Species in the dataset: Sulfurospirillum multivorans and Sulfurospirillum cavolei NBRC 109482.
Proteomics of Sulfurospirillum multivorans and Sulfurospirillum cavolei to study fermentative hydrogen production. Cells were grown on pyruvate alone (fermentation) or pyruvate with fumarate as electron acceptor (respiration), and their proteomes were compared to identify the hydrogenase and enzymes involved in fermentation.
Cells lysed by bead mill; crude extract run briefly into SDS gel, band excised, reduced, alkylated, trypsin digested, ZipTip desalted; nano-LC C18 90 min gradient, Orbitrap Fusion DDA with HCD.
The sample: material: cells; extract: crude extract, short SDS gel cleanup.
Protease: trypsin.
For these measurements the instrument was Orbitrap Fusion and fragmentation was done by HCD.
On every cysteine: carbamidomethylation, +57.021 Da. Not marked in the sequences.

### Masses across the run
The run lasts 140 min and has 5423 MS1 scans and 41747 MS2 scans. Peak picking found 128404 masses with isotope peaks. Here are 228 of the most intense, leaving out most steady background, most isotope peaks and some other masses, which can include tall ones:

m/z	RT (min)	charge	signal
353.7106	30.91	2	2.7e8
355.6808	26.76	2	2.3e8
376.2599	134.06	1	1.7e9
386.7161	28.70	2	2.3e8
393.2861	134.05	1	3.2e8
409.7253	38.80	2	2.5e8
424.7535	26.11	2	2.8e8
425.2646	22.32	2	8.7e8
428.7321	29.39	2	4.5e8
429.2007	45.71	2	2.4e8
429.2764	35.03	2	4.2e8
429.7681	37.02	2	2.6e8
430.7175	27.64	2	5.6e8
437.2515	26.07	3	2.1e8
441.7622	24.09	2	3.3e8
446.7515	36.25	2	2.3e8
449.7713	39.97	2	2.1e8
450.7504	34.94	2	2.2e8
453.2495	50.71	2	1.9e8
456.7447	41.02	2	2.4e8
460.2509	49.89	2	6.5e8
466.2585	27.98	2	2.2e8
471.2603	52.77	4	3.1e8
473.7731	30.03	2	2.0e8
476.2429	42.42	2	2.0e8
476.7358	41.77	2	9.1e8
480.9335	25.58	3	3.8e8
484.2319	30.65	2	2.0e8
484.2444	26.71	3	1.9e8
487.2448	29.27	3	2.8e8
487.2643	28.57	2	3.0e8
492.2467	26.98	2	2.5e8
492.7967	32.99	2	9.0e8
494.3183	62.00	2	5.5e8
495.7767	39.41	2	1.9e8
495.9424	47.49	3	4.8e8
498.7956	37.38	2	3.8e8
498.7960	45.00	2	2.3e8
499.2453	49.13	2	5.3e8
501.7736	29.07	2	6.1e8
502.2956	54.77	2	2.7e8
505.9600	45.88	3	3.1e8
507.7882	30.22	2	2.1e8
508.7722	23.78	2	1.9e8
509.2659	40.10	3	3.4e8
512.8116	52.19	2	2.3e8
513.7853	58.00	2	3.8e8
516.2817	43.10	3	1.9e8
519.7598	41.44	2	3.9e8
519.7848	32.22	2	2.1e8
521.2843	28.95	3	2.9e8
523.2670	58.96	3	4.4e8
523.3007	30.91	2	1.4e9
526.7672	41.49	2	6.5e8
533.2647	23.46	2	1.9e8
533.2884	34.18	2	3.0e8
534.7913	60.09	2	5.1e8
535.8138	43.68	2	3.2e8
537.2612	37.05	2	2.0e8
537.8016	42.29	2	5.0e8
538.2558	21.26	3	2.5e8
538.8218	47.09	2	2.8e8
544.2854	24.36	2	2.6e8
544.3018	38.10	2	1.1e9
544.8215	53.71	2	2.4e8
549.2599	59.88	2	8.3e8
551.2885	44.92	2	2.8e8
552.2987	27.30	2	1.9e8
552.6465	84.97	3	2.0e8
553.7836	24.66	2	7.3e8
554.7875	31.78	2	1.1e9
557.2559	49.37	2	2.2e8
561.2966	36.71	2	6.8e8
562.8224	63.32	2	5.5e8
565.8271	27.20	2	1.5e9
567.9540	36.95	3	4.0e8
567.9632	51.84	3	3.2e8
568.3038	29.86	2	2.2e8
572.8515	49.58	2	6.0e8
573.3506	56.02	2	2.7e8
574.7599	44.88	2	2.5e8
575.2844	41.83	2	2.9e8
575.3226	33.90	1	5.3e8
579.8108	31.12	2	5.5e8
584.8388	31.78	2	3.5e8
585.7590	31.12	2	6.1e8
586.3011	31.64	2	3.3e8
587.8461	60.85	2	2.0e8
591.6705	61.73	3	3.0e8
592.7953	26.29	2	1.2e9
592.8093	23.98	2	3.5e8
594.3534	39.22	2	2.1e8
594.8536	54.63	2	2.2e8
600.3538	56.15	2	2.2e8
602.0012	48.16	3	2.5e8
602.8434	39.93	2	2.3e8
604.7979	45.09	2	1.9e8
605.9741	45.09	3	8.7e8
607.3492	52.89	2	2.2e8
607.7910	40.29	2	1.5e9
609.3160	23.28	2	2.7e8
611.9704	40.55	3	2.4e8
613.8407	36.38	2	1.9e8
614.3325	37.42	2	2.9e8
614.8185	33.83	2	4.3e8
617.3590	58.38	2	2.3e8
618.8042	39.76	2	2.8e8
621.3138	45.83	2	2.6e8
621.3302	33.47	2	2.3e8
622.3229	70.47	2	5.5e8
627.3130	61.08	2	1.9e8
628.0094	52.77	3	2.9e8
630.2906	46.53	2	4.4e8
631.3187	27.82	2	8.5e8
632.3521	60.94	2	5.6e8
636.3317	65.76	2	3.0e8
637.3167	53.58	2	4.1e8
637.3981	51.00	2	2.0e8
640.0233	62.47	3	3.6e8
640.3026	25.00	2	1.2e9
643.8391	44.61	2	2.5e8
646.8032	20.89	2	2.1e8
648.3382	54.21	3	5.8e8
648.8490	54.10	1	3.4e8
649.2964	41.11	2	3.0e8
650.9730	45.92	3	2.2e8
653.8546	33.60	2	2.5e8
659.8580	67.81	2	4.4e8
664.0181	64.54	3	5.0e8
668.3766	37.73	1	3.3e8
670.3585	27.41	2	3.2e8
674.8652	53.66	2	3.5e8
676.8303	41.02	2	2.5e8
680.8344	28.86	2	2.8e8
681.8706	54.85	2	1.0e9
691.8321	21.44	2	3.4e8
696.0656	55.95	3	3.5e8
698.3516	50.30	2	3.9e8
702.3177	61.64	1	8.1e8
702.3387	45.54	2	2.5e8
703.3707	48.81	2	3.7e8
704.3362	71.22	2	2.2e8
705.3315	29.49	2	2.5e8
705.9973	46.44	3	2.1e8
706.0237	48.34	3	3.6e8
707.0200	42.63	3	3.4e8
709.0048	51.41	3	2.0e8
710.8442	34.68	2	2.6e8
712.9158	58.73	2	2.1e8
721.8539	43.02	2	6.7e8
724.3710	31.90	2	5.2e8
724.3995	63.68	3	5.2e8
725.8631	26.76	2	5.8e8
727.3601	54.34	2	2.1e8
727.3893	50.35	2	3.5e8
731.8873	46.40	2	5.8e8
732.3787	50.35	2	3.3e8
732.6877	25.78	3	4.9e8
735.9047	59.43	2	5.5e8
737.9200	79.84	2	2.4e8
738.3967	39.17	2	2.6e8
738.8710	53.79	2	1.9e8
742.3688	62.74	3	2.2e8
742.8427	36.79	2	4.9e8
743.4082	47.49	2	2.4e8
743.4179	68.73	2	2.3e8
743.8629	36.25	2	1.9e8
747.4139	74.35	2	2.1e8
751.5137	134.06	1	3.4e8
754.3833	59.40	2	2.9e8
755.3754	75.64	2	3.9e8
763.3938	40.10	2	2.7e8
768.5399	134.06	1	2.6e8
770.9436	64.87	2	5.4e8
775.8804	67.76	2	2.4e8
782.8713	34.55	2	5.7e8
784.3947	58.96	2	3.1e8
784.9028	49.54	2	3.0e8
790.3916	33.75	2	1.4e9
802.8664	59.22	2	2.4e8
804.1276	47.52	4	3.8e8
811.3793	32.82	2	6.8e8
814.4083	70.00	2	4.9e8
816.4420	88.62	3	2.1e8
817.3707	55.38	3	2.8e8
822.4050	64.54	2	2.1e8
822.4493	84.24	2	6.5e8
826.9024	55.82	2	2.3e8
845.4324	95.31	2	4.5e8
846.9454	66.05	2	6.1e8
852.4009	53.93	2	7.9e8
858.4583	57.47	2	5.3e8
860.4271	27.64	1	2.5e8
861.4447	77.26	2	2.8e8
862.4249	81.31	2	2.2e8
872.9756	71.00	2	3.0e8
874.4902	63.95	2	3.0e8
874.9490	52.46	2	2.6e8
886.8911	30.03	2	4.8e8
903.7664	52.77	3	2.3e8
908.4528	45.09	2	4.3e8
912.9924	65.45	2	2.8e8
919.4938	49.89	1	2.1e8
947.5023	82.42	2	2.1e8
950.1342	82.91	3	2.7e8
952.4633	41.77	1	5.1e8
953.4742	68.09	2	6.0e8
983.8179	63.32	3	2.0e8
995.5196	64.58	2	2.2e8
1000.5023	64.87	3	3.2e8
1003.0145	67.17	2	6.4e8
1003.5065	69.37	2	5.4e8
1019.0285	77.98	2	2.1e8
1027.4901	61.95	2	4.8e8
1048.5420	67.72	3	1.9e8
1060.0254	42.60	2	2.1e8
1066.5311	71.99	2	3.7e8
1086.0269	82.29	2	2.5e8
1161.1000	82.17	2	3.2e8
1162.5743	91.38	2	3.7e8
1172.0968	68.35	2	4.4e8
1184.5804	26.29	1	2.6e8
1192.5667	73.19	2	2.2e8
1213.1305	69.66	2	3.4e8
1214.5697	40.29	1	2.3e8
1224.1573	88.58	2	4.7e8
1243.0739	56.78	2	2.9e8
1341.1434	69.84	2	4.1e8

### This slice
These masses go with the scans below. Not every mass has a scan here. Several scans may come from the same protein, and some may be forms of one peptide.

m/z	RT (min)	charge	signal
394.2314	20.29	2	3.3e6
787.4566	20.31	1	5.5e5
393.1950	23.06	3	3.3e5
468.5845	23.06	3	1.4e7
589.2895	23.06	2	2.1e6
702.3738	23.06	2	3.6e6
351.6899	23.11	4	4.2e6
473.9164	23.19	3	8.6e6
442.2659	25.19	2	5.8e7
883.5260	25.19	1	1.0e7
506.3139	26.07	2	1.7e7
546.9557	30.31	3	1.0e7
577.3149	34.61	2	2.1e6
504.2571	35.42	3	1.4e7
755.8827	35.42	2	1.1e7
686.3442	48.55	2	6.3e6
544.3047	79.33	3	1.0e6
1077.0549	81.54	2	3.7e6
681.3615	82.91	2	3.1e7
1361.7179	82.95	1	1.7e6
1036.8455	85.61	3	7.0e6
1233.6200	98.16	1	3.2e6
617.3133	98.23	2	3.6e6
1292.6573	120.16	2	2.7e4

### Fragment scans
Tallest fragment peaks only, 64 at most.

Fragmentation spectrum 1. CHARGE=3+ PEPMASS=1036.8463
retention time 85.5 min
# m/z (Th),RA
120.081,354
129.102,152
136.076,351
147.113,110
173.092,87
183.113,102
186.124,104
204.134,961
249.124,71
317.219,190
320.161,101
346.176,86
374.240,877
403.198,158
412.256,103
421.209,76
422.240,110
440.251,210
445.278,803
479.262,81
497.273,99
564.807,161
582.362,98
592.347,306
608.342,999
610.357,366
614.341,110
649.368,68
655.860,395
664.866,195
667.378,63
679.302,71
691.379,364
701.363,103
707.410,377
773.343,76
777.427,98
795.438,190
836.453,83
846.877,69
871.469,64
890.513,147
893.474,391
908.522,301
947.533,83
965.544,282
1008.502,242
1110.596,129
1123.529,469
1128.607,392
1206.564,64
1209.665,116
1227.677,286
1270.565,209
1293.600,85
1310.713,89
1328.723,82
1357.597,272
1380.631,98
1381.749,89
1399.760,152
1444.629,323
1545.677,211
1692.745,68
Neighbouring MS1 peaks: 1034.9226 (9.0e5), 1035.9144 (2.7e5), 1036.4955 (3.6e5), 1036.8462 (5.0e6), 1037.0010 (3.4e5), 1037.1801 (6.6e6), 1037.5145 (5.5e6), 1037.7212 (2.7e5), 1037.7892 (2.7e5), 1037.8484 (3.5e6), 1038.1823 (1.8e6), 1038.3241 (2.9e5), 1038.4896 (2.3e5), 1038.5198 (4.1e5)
Fragment annotation: nothing assigned
Best candidate: no confident match

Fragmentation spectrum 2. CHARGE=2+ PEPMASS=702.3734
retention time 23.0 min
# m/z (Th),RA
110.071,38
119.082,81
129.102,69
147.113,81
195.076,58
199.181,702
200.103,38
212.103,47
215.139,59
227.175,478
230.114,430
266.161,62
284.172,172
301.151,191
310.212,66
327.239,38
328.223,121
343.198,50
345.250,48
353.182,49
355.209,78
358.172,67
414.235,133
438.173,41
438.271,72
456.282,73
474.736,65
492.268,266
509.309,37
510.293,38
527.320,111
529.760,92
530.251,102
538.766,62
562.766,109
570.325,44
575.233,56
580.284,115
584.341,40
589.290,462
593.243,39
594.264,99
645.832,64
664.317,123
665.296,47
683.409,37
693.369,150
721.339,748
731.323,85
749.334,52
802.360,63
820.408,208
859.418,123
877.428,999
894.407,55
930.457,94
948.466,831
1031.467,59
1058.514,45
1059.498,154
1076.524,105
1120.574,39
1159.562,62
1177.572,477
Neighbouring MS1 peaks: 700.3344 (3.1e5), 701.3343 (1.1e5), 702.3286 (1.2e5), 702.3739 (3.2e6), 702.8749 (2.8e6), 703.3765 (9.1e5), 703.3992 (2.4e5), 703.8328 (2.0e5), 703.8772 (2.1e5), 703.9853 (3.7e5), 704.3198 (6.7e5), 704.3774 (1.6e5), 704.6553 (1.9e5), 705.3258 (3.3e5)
Fragment annotation: y1 147.113 | y2 284.172 | y3 355.209 | y4 492.268 | y6 664.317 | y7 721.339 | y8 820.408 | y9 877.428 | y10 948.466 | y10^2+ 474.736 | y11 1076.524 | y11^2+ 538.766 | y12 1177.572 | y12^2+ 589.290 | y13^2+ 645.832 | b2 227.175 | b3 328.223 | b4 456.282 | b5 527.320 | b6 584.341 | b7 683.409 | b12 1120.574 | y1-H2O 129.102 | y2-H2O 266.161 | y9-H2O 859.418 | y10-H2O 930.457 | y11-H2O 1058.514 | y11-NH3 1059.498 | y11-H2O^2+ 529.760 | y11-NH3^2+ 530.251 | y12-H2O 1159.562 | y12-H2O^2+ 580.284 | b3-H2O 310.212 | b4-H2O 438.271 | b5-H2O 509.309 | b5-NH3 510.293 | a2 199.181 | precursor-H2O^2+ 693.369 | internal QA 200.103 | internal TQ-H2O 212.103 | internal IT 215.139 | internal TQ 230.114 | internal TQA 301.151 | internal ITQ 343.198 | internal TQAG 358.172 | internal ITQA 414.235 | imm(H) 110.071
Best candidate: LITQAGVGGDHAHK
Confidence in the match: 0.99
Close rivals: none close

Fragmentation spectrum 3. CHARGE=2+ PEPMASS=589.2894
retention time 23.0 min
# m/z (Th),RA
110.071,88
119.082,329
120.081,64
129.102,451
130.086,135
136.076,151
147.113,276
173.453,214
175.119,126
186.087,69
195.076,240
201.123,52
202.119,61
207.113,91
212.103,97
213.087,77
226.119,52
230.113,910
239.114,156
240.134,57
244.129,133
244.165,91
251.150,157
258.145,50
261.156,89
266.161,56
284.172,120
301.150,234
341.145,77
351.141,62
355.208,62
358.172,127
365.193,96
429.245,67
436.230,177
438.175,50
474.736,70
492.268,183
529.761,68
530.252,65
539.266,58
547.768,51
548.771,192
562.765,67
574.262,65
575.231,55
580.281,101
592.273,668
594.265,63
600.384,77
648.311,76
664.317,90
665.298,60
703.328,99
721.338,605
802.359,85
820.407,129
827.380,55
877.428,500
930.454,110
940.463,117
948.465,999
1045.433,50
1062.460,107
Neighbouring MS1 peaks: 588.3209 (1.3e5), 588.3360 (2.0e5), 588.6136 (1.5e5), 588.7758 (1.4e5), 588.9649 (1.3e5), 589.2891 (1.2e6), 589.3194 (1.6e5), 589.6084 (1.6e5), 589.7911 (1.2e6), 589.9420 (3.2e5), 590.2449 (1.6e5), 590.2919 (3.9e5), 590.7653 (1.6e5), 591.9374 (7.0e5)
Against scan 2, this peptide measures about 226.17 Da lighter. The two peak together, so the shorter may have broken off the longer in the ion source. The peaks in common include scan 2's y3, y4, y6, y7, y8, y9, y10 and y10^2+. Moved by the same mass: that scan's b4 to 230.113 (b2 here), b5 to 301.150 (b3 here), b6 to 358.172 (b4 here).
Fragment annotation: y1 147.113 | y2 284.172 | y3 355.208 | y4 492.268 | y6 664.317 | y7 721.338 | y8 820.407 | y9 877.428 | y10 948.465 | y10^2+ 474.736 | b2 230.113 | b3 301.150 | b4 358.172 | y1-H2O 129.102 | y1-NH3 130.086 | y2-H2O 266.161 | y7-H2O 703.328 | y10-H2O 930.454 | y11-H2O^2+ 529.761 | y11-NH3^2+ 530.252 | b2-H2O 212.103 | b2-NH3 213.087 | b4-NH3 341.145 | a2 202.119 | precursor-H2O^2+ 580.281 | imm(H) 110.071
Best candidate: TQAGVGGDHAHK
Confidence in the match: 0.99
Close rivals: none close

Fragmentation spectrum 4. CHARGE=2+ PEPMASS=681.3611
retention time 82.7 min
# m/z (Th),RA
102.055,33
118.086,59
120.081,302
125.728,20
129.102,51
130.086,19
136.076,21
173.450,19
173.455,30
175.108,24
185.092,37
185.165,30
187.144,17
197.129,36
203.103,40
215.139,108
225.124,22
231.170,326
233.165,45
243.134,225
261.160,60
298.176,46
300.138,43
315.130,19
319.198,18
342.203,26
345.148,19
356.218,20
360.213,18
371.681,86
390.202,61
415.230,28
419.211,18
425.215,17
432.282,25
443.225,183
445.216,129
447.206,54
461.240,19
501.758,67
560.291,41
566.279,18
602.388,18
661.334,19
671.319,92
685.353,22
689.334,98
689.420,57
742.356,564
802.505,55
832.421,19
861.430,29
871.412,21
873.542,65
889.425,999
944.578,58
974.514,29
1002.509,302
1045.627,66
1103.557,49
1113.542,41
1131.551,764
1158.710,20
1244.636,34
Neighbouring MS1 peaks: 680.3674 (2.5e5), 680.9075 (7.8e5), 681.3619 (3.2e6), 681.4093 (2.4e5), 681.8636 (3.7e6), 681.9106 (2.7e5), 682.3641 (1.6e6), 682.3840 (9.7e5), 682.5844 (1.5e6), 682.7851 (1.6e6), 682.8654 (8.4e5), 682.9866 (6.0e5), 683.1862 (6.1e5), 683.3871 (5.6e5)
Fragment annotation: y1 118.086 | y2 231.170 | y3 360.213 | b5 443.225 | b7 671.319 | b8 742.356 | b8^2+ 371.681 | b9 889.425 | b9^2+ 445.216 | b10 1002.509 | b10^2+ 501.758 | b11 1131.551 | b11^2+ 566.279 | b12 1244.636 | y3-H2O 342.203 | b5-H2O 425.215 | b9-H2O 871.412 | b11-H2O 1113.542 | a5 415.230 | a9 861.430 | a10 974.514 | a11 1103.557 | internal LE-CO 215.139 | internal LE-H2O 225.124 | internal FL-CO 233.165 | internal LE 243.134 | internal FL 261.160 | internal APM 300.138 | internal GDAA 315.130 | internal LEL 356.218 | internal FLE 390.202 | internal PMAF 447.206 | internal AFLE 461.240 | internal PMAFL 560.291 | internal PMAFLE 689.334 | imm(E) 102.055 | imm(F) 120.081
Best candidate: KGDAAPMAFLELV
Confidence in the match: 0.99
Close rivals: none close

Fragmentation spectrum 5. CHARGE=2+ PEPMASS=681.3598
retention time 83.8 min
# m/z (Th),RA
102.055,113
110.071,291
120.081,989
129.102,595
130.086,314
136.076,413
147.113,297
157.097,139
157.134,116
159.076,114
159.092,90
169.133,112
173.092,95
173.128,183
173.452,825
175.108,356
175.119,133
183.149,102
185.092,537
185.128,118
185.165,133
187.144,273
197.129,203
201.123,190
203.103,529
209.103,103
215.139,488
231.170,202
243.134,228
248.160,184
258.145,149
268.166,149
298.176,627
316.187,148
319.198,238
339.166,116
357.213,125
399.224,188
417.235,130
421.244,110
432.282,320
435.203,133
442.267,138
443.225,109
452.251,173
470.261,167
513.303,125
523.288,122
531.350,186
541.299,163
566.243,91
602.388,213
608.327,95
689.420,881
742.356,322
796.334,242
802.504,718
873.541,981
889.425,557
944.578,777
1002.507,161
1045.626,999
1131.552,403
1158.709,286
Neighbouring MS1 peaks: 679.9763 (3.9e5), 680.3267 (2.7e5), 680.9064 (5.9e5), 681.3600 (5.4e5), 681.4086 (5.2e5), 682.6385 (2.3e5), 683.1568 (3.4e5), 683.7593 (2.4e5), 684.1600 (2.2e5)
The same precursor as scan 4. Recurring here: scan 4's b5, b8, b9, b10, b11 and y2.
Fragment annotation: y2 231.170 | b5 443.225 | b8 742.356 | b9 889.425 | b10 1002.507 | b11 1131.552 | imm(E) 102.055 | imm(F) 120.081
Best candidate: KGDAAPMAFLELV
Confidence in the match: 0.90
Close rivals: none close
Probable co-eluting peptide: TTLTAAISAVLATK (2+), giving y1 147.113 | b2 203.103 | y2 248.160 | b3 316.187 | y3 319.198 | b4 417.235 | y4 432.282 | y5 531.350 | y6 602.388 | y7 689.420 | y8 802.504 | y9 873.541 | y10 944.578 | y11 1045.626 | y12 1158.709

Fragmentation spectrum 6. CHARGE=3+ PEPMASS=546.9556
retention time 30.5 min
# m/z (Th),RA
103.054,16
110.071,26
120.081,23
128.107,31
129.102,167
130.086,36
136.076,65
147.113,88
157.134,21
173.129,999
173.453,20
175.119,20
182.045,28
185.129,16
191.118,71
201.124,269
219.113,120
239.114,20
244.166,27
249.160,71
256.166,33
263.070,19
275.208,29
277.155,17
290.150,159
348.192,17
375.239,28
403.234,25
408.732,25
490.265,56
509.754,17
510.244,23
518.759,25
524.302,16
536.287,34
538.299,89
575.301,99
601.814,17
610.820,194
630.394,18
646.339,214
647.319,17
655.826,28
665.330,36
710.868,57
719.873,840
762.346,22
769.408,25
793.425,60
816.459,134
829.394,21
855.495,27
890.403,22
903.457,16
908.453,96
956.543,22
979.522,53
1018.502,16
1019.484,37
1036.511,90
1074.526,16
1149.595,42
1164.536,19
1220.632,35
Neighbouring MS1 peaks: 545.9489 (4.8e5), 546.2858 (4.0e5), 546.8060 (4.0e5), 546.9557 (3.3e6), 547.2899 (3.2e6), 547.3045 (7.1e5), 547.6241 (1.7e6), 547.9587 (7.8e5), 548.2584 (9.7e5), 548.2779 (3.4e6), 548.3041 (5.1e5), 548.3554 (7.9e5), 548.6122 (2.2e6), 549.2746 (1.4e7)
Fragment annotation: y1 147.113 | y2 275.208 | y4 536.287 | y5 665.330 | y6 793.425 | y7 908.453 | y8 1036.511 | y8^2+ 518.759 | y9 1149.595 | y9^2+ 575.301 | y10 1220.632 | y10^2+ 610.820 | y11^2+ 646.339 | y12^2+ 719.873 | y13^2+ 769.408 | b2 201.124 | b3 348.192 | b5 490.265 | y1-H2O 129.102 | y1-NH3 130.086 | y5-H2O 647.319 | y8-H2O 1018.502 | y8-NH3 1019.484 | y8-H2O^2+ 509.754 | y8-NH3^2+ 510.244 | y10-H2O^2+ 601.814 | y12-H2O^2+ 710.868 | a2 173.129 | internal AL-CO 157.134 | internal AL 185.129 | internal FA-CO 191.118 | internal FA 219.113 | internal AAL 256.166 | internal FAA 290.150 | internal FAAL 403.234 | imm(F) 120.081
Best candidate: TVFAALQDKECTKK
Confidence in the match: 0.99
Close rivals: none close

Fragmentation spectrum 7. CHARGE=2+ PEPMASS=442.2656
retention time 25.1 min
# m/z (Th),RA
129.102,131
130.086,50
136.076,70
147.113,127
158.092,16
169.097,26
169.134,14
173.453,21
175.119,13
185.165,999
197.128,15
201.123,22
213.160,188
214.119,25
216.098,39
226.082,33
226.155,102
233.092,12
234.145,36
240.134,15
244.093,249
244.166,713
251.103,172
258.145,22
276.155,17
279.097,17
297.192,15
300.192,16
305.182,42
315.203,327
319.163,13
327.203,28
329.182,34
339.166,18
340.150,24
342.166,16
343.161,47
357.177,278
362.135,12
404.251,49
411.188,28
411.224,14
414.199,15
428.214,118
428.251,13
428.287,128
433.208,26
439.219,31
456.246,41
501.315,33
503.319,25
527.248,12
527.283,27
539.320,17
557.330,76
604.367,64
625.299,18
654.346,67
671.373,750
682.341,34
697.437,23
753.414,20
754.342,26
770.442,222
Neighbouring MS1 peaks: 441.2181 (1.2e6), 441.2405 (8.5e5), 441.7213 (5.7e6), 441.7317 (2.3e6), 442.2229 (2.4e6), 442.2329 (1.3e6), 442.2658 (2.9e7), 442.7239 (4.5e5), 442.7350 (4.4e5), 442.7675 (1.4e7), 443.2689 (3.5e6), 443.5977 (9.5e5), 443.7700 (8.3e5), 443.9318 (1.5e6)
Fragment annotation: y1 147.113 | y2 244.166 | y3 315.203 | y4 428.287 | y5 557.330 | y6 671.373 | y7 770.442 | b2 213.160 | b3 327.203 | b4 456.246 | y1-H2O 129.102 | y1-NH3 130.086 | y2-H2O 226.155 | y3-H2O 297.192 | y5-H2O 539.320 | y6-NH3 654.346 | y7-NH3 753.414 | b4-NH3 439.219 | a2 185.165 | a4 428.251 | internal AP 169.097 | internal VN 214.119 | internal NE-CO 216.098 | internal NE-H2O 226.082 | internal NE 244.093 | internal NEI-H2O 339.166 | internal VNE 343.161 | internal NEI 357.177 | internal EIAP 411.224 | internal NEIA 428.214
Best candidate: LVNEIAPK
Confidence in the match: 0.99
Close rivals: none close

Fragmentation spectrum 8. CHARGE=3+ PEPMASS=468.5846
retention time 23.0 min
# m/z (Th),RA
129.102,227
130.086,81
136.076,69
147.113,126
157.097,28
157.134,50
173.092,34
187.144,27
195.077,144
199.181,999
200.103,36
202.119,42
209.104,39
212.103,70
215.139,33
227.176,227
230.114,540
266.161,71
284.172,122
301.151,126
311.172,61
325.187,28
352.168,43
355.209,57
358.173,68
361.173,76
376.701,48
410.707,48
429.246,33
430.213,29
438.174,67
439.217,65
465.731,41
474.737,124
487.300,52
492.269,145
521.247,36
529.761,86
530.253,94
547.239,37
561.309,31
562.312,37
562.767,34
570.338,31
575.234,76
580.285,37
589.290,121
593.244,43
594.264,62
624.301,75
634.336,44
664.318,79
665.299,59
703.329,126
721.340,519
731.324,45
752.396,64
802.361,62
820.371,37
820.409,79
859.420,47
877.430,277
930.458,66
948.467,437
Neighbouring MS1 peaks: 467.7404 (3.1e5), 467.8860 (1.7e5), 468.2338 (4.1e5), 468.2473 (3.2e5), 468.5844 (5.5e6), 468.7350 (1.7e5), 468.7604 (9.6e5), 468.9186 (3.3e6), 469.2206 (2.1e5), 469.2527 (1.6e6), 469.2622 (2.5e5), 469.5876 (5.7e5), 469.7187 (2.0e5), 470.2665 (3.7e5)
Same neutral mass as scan 2, at another charge and at about the same time. The peaks in common include scan 2's y4, y6, y7, y8, y9, y10, y10^2+ and y12^2+.
Fragment annotation: y1 147.113 | y2 284.172 | y3 355.209 | y4 492.269 | y6 664.318 | y7 721.340 | y7^2+ 361.173 | y8 820.409 | y8^2+ 410.707 | y9 877.430 | y9^2+ 439.217 | y10 948.467 | y10^2+ 474.737 | y12^2+ 589.290 | b2 227.176 | y1-H2O 129.102 | y1-NH3 130.086 | y2-H2O 266.161 | y7-H2O 703.329 | y7-H2O^2+ 352.168 | y9-H2O 859.420 | y9-H2O^2+ 430.213 | y10-H2O 930.458 | y10-H2O^2+ 465.731 | y11-H2O^2+ 529.761 | y11-NH3^2+ 530.253 | y12-H2O^2+ 580.285 | a2 199.181 | internal GV 157.097 | internal IT-CO 187.144 | internal QA 200.103 | internal TQ-CO 202.119 | internal HA 209.104 | internal TQ-H2O 212.103 | internal IT 215.139 | internal TQ 230.114 | internal TQA 301.151 | internal TQAG 358.173
Best candidate: LITQAGVGGDHAHK
Confidence in the match: 0.99
Close rivals: none close

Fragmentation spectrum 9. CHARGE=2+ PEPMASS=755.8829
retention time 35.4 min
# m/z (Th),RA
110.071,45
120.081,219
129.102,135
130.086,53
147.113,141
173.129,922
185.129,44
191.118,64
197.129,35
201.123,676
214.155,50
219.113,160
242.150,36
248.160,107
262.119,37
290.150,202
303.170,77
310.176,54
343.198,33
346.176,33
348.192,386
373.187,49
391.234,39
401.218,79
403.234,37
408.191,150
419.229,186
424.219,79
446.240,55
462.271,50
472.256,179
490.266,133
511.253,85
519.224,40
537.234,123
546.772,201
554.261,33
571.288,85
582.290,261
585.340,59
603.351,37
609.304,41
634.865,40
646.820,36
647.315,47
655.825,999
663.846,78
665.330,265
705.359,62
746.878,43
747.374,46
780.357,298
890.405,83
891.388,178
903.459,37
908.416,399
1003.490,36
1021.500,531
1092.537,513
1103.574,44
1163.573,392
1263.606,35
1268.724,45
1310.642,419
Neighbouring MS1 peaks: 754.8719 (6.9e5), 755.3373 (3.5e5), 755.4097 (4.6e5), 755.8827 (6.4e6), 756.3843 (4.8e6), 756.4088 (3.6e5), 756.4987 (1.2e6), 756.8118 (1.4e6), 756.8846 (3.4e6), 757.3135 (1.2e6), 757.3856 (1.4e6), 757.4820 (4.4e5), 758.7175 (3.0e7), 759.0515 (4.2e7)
Against scan 6, the neutral mass is about 128.09 Da lighter. Shared peaks include that scan's b2, b3, b5 and y1. Shifted by that mass: scan 6's y4 to 408.191 (y3 here), y5 to 537.234 (y4 here), y6 to 665.330 (y5 here), y7 to 780.357 (y6 here), y8 to 908.416 (y7 here).
Fragment annotation: y1 147.113 | y2 248.160 | y3 408.191 | y4 537.234 | y5 665.330 | y6 780.357 | y7 908.416 | y8 1021.500 | y8^2+ 511.253 | y9 1092.537 | y9^2+ 546.772 | y10 1163.573 | y10^2+ 582.290 | y11 1310.642 | y11^2+ 655.825 | y12^2+ 705.359 | b2 201.123 | b3 348.192 | b4 419.229 | b5 490.266 | b6 603.351 | b10 1103.574 | b11 1263.606 | y1-H2O 129.102 | y1-NH3 130.086 | y4-H2O 519.224 | y5-H2O 647.315 | y7-H2O 890.405 | y7-NH3 891.388 | y8-H2O 1003.490 | y11-H2O^2+ 646.820 | b4-H2O 401.218 | b5-H2O 472.256 | b6-H2O 585.340 | a2 173.129 | a4 391.234 | a5 462.271 | precursor-H2O^2+ 746.878 | precursor-NH3^2+ 747.374 | internal AL 185.129 | internal FA-CO 191.118 | internal LQ-CO 214.155 | internal FA 219.113 | internal LQ 242.150 | internal FAA 290.150 | internal FAAL 403.234 | imm(F) 120.081
Best candidate: TVFAALQDKECTK
Confidence in the match: 0.99
Close rivals: none close

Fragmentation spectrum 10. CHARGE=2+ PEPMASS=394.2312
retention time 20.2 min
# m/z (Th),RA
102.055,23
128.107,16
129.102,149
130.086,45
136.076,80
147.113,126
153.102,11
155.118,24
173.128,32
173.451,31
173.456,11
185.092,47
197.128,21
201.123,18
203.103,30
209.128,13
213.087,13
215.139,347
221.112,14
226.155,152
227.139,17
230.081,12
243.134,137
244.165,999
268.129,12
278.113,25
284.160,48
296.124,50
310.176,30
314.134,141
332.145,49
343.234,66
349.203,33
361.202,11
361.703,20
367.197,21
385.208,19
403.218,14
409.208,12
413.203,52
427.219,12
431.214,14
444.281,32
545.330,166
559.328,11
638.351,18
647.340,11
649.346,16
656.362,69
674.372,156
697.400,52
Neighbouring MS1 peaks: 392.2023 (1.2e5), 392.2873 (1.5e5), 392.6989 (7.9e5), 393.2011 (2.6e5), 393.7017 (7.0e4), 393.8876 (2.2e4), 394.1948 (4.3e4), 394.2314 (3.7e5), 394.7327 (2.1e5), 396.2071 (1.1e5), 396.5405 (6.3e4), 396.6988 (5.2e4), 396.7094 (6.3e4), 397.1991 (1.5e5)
Fragment annotation: y1 147.113 | y2 244.165 | y3 343.234 | y4 444.281 | y5 545.330 | y6 674.372 | b2 243.134 | y1-H2O 129.102 | y1-NH3 130.086 | y2-H2O 226.155 | y2-NH3 227.139 | y6-H2O 656.362 | b4-H2O 427.219 | a2 215.139 | internal TV-CO 173.128 | internal TT-H2O 185.092 | internal VP 197.128 | internal TV 201.123 | internal TT 203.103 | internal ETT-H2O 314.134 | internal ETT 332.145 | internal ETTV 431.214 | imm(E) 102.055
Best candidate: IETTVPK
Confidence in the match: 0.99
Close rivals: none close

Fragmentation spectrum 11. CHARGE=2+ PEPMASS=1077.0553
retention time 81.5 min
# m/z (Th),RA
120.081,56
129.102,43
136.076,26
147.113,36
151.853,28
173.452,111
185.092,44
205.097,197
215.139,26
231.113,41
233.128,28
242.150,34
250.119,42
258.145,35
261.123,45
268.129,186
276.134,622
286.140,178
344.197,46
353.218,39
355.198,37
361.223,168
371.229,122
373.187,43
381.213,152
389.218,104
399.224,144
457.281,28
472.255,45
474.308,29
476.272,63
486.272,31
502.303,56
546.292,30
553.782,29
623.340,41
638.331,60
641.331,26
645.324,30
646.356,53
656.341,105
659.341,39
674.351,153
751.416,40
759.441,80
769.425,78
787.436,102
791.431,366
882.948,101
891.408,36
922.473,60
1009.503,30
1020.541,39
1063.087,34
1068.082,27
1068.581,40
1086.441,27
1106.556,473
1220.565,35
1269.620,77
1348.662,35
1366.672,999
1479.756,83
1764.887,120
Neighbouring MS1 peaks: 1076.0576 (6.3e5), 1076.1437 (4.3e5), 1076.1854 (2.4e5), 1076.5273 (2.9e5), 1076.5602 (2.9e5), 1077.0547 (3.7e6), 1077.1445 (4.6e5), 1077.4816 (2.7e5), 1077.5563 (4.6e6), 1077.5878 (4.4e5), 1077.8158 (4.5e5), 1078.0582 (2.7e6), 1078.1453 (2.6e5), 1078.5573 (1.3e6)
Fragment annotation: y1 147.113 | y4 476.272 | y5 623.340 | y7 791.431 | y8 922.473 | y9 1009.503 | y10 1106.556 | y10^2+ 553.782 | y11 1269.620 | y12 1366.672 | y13 1479.756 | y16^2+ 882.948 | b2 205.097 | b3 276.134 | b4 389.218 | b5 486.272 | b7 674.351 | b8 787.436 | y1-H2O 129.102 | y2-H2O 258.145 | y3-H2O 371.229 | y12-H2O 1348.662 | b7-H2O 656.341 | b8-H2O 769.425 | a4 361.223 | a7 646.356 | a8 759.441 | internal PS 185.092 | internal TL 215.139 | internal PY-CO 233.128 | internal GAL 242.150 | internal PY 261.123 | internal PST-H2O 268.129 | internal PST 286.140 | internal LPST 399.224 | internal PAFSLE 645.324 | internal PSTLPY 659.341 | imm(F) 120.081 | imm(Y) 136.076
Best candidate: FGALPSTLPYPSMPAFSLEK
Confidence in the match: 0.99
Close rivals: none close

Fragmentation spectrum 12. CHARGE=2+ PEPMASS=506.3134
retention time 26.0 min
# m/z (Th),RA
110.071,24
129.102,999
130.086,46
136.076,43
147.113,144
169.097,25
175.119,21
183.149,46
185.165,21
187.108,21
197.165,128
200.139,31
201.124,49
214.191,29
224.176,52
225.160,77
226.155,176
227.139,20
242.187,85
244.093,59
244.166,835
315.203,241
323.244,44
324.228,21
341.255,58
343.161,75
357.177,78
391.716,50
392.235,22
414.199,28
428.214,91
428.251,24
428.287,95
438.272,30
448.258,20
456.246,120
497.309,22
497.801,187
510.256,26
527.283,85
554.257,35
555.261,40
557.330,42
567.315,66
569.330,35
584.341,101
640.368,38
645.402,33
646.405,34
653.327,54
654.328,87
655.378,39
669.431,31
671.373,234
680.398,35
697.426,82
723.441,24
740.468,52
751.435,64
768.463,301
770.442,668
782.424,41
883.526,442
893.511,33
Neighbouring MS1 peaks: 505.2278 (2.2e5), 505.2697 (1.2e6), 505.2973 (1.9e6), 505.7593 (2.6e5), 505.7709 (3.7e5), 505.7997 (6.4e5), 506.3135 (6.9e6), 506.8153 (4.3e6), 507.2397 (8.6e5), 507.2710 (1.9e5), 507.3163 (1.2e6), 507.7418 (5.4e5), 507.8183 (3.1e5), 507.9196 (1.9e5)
Compared with scan 7, the neutral mass is about 128.10 Da heavier. The peaks in common include scan 7's y1, y2, y3, y4, y5, y6 and y7. Moved by the same mass: that scan's b2 to 341.255 (b3 here), b4 to 584.341 (b5 here).
Fragment annotation: y1 147.113 | y2 244.166 | y3 315.203 | y4 428.287 | y5 557.330 | y6 671.373 | y7 770.442 | y8 883.526 | b2 242.187 | b3 341.255 | b5 584.341 | b6 697.426 | b7 768.463 | y1-H2O 129.102 | y1-NH3 130.086 | y2-H2O 226.155 | y2-NH3 227.139 | b2-H2O 224.176 | b2-NH3 225.160 | b3-H2O 323.244 | b3-NH3 324.228 | b4-NH3 438.272 | b5-NH3 567.315 | b6-NH3 680.398 | b7-NH3 751.435 | a2 214.191 | a6 669.431 | a7 740.468 | precursor-H2O^2+ 497.309 | precursor-NH3^2+ 497.801 | internal AP 169.097 | internal NE 244.093 | internal VNE 343.161 | internal NEI 357.177 | internal NEIA 428.214 | internal LVNE 456.246
Best candidate: KLVNEIAPK
Confidence in the match: 0.99
Close rivals: none close

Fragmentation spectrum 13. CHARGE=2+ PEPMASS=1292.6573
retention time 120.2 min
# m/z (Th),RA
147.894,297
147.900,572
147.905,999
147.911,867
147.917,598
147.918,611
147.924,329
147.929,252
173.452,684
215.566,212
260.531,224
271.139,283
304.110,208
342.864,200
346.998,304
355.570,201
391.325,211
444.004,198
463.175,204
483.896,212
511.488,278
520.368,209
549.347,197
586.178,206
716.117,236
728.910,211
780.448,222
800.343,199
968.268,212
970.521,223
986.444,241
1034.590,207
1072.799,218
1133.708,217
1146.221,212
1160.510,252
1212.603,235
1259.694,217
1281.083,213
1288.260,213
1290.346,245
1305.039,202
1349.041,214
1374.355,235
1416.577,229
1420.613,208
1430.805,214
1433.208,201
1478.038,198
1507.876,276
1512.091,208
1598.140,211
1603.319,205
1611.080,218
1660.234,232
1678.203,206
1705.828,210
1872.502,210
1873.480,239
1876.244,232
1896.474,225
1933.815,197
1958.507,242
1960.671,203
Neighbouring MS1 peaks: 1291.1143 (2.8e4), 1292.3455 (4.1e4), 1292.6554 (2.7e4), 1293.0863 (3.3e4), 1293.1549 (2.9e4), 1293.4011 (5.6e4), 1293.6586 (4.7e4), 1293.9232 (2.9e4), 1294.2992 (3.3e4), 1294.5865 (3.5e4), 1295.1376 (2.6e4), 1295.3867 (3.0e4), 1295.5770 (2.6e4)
Fragment annotation: nothing assigned
Best candidate: unidentified

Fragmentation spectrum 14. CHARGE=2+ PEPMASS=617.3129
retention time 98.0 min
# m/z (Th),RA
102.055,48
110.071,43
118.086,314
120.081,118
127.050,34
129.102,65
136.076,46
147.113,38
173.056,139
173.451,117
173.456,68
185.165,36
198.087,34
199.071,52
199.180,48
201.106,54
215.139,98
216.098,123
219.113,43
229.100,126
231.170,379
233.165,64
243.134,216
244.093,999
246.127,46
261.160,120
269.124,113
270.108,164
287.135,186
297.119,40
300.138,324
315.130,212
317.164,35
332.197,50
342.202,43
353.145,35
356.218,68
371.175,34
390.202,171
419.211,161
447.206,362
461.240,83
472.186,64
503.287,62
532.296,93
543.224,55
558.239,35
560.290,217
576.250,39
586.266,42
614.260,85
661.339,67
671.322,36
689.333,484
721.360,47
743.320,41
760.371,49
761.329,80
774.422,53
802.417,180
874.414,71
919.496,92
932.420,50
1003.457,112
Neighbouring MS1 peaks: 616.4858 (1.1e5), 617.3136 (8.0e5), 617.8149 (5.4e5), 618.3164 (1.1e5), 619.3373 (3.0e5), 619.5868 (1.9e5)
Compared with scan 5, this peptide measures about 128.09 Da lighter. Shared peaks include that scan's y2. Shifted by that mass: scan 5's b5 to 315.130 (b4 here), b8 to 614.260 (b7 here), b9 to 761.329 (b8 here), b10 to 874.414 (b9 here), b11 to 1003.457 (b10 here).
Fragment annotation: y1 118.086 | y2 231.170 | y8 919.496 | b2 173.056 | b3 244.093 | b4 315.130 | b6 543.224 | b7 614.260 | b8 761.329 | b9 874.414 | b10 1003.457 | y3-H2O 342.202 | b4-H2O 297.119 | b8-H2O 743.320 | a3 216.098 | a4 287.135 | a7 586.266 | internal APM 300.138 | internal AFL 332.197 | internal LEL 356.218 | internal AAPM 371.175 | internal FLE 390.202 | internal PMAF 447.206 | internal AFLE 461.240 | internal FLEL 503.287 | internal PMAFL 560.290 | internal PMAFLE 689.333 | imm(E) 102.055 | imm(F) 120.081
Best candidate: GDAAPMAFLELV
Confidence in the match: 0.99
Close rivals: none close

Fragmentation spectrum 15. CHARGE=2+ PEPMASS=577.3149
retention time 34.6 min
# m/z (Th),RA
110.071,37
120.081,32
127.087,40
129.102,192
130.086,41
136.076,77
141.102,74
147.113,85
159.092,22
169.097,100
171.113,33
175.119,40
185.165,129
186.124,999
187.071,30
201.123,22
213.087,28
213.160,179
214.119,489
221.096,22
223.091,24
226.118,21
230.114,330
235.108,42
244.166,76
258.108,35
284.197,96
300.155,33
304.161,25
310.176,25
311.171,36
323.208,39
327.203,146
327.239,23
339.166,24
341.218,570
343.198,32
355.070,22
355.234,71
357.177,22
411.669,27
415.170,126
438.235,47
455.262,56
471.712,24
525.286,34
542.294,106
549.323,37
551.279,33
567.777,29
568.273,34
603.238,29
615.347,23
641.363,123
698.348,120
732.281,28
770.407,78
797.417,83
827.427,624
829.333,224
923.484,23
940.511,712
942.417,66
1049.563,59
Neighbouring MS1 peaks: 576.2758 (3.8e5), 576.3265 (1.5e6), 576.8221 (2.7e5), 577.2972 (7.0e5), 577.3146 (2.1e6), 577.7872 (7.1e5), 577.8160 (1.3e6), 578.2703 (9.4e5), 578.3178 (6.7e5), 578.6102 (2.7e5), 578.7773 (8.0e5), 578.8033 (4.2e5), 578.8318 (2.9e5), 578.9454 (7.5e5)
Fragment annotation: y1 147.113 | y2 244.166 | y3 341.218 | y4 455.262 | y5 542.294 | y6 641.363 | y7 770.407 | y8 827.427 | y9 940.511 | b2 214.119 | b3 327.203 | y1-H2O 129.102 | y1-NH3 130.086 | y3-H2O 323.208 | y4-NH3 438.235 | y9-NH3 923.484 | b3-NH3 310.176 | a2 186.124 | internal LG 171.113 | internal VL-CO 185.165 | internal GE 187.071 | internal VL 213.160 | internal LGE 300.155
Best candidate: NVLGEVSNPPK
Confidence in the match: 0.99
Close rivals: none close

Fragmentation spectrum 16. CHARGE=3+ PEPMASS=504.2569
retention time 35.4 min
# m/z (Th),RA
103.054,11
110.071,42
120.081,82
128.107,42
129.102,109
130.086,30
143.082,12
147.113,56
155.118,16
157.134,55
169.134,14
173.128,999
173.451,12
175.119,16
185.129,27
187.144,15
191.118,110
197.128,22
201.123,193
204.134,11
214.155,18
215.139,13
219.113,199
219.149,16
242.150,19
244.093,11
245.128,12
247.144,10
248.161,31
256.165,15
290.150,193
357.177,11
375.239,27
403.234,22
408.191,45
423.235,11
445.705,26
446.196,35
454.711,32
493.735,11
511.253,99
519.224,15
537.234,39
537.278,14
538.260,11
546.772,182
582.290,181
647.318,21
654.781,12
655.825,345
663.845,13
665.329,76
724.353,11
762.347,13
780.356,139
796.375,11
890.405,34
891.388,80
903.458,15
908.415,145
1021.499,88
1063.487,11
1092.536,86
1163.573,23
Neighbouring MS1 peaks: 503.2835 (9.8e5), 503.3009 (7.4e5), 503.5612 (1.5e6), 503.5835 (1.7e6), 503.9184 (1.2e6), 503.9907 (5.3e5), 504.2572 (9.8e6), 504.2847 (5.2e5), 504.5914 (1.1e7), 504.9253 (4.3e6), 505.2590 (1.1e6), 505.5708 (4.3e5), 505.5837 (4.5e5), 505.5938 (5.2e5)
The same neutral mass as scan 9, in a different charge state and at about the same time. Recurring here: that scan's y7, y8, y8^2+, y9, y9^2+, y10, y10^2+ and y11^2+.
Fragment annotation: y1 147.113 | y2 248.161 | y3 408.191 | y4 537.234 | y5 665.329 | y6 780.356 | y7 908.415 | y7^2+ 454.711 | y8 1021.499 | y8^2+ 511.253 | y9 1092.536 | y9^2+ 546.772 | y10 1163.573 | y10^2+ 582.290 | y11^2+ 655.825 | b2 201.123 | y1-H2O 129.102 | y1-NH3 130.086 | y4-H2O 519.224 | y5-H2O 647.318 | y6-H2O 762.347 | y7-H2O 890.405 | y7-NH3 891.388 | y7-H2O^2+ 445.705 | y7-NH3^2+ 446.196 | y9-NH3^2+ 538.260 | a2 173.128 | internal AA 143.082 | internal AL-CO 157.134 | internal AL 185.129 | internal FA-CO 191.118 | internal LQ-CO 214.155 | internal FA 219.113 | internal VF-CO 219.149 | internal LQ 242.150 | internal QD 244.093 | internal VF 247.144 | internal AAL 256.165 | internal FAA 290.150 | internal LQD 357.177 | internal FAAL 403.234 | imm(F) 120.081
Best candidate: TVFAALQDKECTK
Confidence in the match: 0.99
Close rivals: none close

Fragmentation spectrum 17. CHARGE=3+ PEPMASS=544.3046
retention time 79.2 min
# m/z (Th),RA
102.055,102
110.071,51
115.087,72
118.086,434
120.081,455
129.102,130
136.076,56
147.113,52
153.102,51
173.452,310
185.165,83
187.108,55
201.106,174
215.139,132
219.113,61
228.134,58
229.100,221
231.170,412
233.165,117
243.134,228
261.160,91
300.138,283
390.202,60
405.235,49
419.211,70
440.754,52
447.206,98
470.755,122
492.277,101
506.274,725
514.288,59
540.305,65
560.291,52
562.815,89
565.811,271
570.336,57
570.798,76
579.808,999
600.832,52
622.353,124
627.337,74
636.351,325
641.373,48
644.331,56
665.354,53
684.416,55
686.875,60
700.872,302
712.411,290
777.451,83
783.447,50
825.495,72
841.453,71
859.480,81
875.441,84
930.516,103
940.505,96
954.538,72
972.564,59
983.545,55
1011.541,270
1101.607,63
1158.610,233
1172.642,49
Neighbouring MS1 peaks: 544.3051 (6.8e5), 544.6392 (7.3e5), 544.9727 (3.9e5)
Against scan 4, the neutral mass is about 269.18 Da heavier. The peaks in common include that scan's y1 and y2. Shifted by that mass, divided by the ion's charge: scan 4's b5 to 712.411 (b7 here), b7 to 940.505 (b9 here), b8 to 1011.541 (b10 here), b8^2+ to 506.274 (b10^2+ here), b9 to 1158.610 (b11 here).
Fragment annotation: y1 118.086 | y2 231.170 | b5 570.336 | b6 641.373 | b7 712.411 | b8^2+ 405.235 | b9 940.505 | b9^2+ 470.755 | b10 1011.541 | b10^2+ 506.274 | b11 1158.610 | b11^2+ 579.808 | b12^2+ 636.351 | b13^2+ 700.872 | b11-H2O^2+ 570.798 | a7 684.416 | a10 983.545 | internal PM-CO 201.106 | internal LE-CO 215.139 | internal AF 219.113 | internal PM 229.100 | internal FL-CO 233.165 | internal LE 243.134 | internal FL 261.160 | internal APM 300.138 | internal FLE 390.202 | internal PMAF 447.206 | internal PMAFL 560.291 | imm(E) 102.055 | imm(F) 120.081
Best candidate: IRKGDAAPMAFLELV
Confidence in the match: 0.99
Close rivals: none close

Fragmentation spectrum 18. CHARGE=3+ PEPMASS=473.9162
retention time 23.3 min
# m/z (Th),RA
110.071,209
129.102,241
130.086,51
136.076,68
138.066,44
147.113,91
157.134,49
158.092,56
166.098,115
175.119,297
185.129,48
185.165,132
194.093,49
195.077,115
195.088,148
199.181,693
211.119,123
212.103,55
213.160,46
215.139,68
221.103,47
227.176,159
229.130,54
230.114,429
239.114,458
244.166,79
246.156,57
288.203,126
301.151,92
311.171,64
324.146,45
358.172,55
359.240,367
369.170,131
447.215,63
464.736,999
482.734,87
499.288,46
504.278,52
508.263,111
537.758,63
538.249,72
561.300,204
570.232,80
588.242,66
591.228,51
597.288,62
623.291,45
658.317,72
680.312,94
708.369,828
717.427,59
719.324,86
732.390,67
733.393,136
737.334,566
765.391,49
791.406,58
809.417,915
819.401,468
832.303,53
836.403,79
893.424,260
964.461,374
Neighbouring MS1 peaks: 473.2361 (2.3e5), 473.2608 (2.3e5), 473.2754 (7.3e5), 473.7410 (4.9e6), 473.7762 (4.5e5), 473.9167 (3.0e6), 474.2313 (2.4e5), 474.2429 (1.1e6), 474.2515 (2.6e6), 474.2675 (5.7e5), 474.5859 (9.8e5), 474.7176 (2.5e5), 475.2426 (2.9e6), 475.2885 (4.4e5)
Fragment annotation: y1 147.113 | y4 508.263 | y5 623.291 | y6 680.312 | y7 737.334 | y7^2+ 369.170 | y8 836.403 | y9 893.424 | y9^2+ 447.215 | y10 964.461 | y10^2+ 482.734 | y12^2+ 597.288 | b2 227.176 | y1-H2O 129.102 | y1-NH3 130.086 | y7-H2O 719.324 | y11-H2O^2+ 537.758 | y11-NH3^2+ 538.249 | a2 199.181 | internal TQA 301.151 | internal TQAG 358.172 | imm(H) 110.071
Best candidate: LITQAGVGGDHAH(+15.99)K
Confidence in the match: 0.35
Close rivals: LITQAGVGGDH(+15.99)AHK 0.35

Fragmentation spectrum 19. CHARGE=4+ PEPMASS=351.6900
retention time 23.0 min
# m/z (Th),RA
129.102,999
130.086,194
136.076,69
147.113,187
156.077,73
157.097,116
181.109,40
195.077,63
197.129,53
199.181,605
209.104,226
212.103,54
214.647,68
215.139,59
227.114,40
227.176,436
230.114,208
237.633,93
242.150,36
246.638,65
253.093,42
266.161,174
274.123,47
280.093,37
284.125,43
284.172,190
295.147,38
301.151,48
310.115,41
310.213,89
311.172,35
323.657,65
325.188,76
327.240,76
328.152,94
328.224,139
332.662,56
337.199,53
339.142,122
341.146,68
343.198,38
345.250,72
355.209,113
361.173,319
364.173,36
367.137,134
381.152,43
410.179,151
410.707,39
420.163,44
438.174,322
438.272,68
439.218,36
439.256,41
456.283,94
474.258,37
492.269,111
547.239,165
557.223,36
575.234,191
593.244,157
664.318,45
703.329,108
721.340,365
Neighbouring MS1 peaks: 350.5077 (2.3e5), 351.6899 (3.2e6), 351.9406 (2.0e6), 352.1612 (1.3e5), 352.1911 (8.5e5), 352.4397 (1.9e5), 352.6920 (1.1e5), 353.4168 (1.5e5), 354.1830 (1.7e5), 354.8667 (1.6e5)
Same neutral mass as scan 8, in a different charge state and at about the same time. Shared peaks include scan 8's y2, y3, y4, y6, y7, y7^2+, y8^2+ and y9^2+.
Fragment annotation: y1 147.113 | y2 284.172 | y3 355.209 | y4 492.269 | y4^2+ 246.638 | y6 664.318 | y6^2+ 332.662 | y7 721.340 | y7^2+ 361.173 | y8^2+ 410.707 | y9^2+ 439.218 | b2 227.176 | b3 328.224 | b4 456.283 | y1-H2O 129.102 | y1-NH3 130.086 | y2-H2O 266.161 | y3-H2O 337.199 | y4-H2O 474.258 | y5-H2O^2+ 295.147 | y6-H2O^2+ 323.657 | y7-H2O 703.329 | b3-H2O 310.213 | b4-H2O 438.272 | b4-NH3 439.256 | a2 199.181 | internal GV 157.097 | internal HA-CO 181.109 | internal IT-H2O 197.129 | internal HA 209.104 | internal TQ-H2O 212.103 | internal IT 215.139 | internal TQ 230.114 | internal DH 253.093 | internal TQA 301.151 | internal GDH 310.115 | internal ITQ-H2O 325.188 | internal ITQ 343.198 | internal GGDH 367.137 | internal GDHA 381.152
Best candidate: LITQAGVGGDHAHK
Confidence in the match: 0.99
Close rivals: none close

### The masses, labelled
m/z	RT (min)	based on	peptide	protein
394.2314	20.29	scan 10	IETTVPK	50S ribosomal protein L17 (A0AA86AQN1)
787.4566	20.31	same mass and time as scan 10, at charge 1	IETTVPK	50S ribosomal protein L17 (A0AA86AQN1)
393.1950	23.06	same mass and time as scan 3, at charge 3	TQAGVGGDHAHK	50S ribosomal protein L17 (A0AA86AQN1)
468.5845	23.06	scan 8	LITQAGVGGDHAHK	50S ribosomal protein L17 (A0AA86AQN1)
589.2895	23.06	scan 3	TQAGVGGDHAHK	50S ribosomal protein L17 (A0AA86AQN1)
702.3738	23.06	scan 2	LITQAGVGGDHAHK	50S ribosomal protein L17 (A0AA86AQN1)
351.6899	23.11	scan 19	LITQAGVGGDHAHK	50S ribosomal protein L17 (A0AA86AQN1)
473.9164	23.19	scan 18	LITQAGVGGDHAH(+15.99)K (only a guess)	50S ribosomal protein L17 (A0AA86AQN1), if the peptide is right
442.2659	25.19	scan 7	LVNEIAPK	50S ribosomal protein L17 (A0AA86AQN1)
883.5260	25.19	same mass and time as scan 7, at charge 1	LVNEIAPK	50S ribosomal protein L17 (A0AA86AQN1)
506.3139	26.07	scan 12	KLVNEIAPK	50S ribosomal protein L17 (A0AA86AQN1)
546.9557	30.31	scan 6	TVFAALQDKECTKK	50S ribosomal protein L17 (A0AA86AQN1)
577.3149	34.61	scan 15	NVLGEVSNPPK	Sulfate permease (A0AA86ALG3)
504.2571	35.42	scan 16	TVFAALQDKECTK	50S ribosomal protein L17 (A0AA86AQN1)
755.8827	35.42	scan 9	TVFAALQDKECTK	50S ribosomal protein L17 (A0AA86AQN1)
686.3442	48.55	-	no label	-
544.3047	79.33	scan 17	IRKGDAAPMAFLELV	50S ribosomal protein L17 (A0AA86AQN1)
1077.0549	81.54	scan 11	FGALPSTLPYPSMPAFSLEK	Sulfate permease (A0AA86ALG3)
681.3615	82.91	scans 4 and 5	KGDAAPMAFLELV	50S ribosomal protein L17 (A0AA86AQN1)
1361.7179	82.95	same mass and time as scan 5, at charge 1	KGDAAPMAFLELV	50S ribosomal protein L17 (A0AA86AQN1)
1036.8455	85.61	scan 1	no label	-
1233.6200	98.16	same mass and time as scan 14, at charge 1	GDAAPMAFLELV	50S ribosomal protein L17 (A0AA86AQN1)
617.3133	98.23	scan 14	GDAAPMAFLELV	50S ribosomal protein L17 (A0AA86AQN1)
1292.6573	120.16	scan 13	no label	-

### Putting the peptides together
- Scans 2, 3, 4, 5, 6, 7, 8, 9, 10, 12, 14, 16, 17 and 19: 10 peptides of 50S ribosomal protein L17 (SMUL_2677, A0AA86AQN1). These scans cover residues 11-17, 28-63 and 79-93 of its 93 residues. Scan 18 may belong here too.
- Scans 11 and 15: 2 peptides of Sulfate permease (SMUL_1393, A0AA86ALG3). These scans cover residues 217-236 and 464-474 of its 553 residues.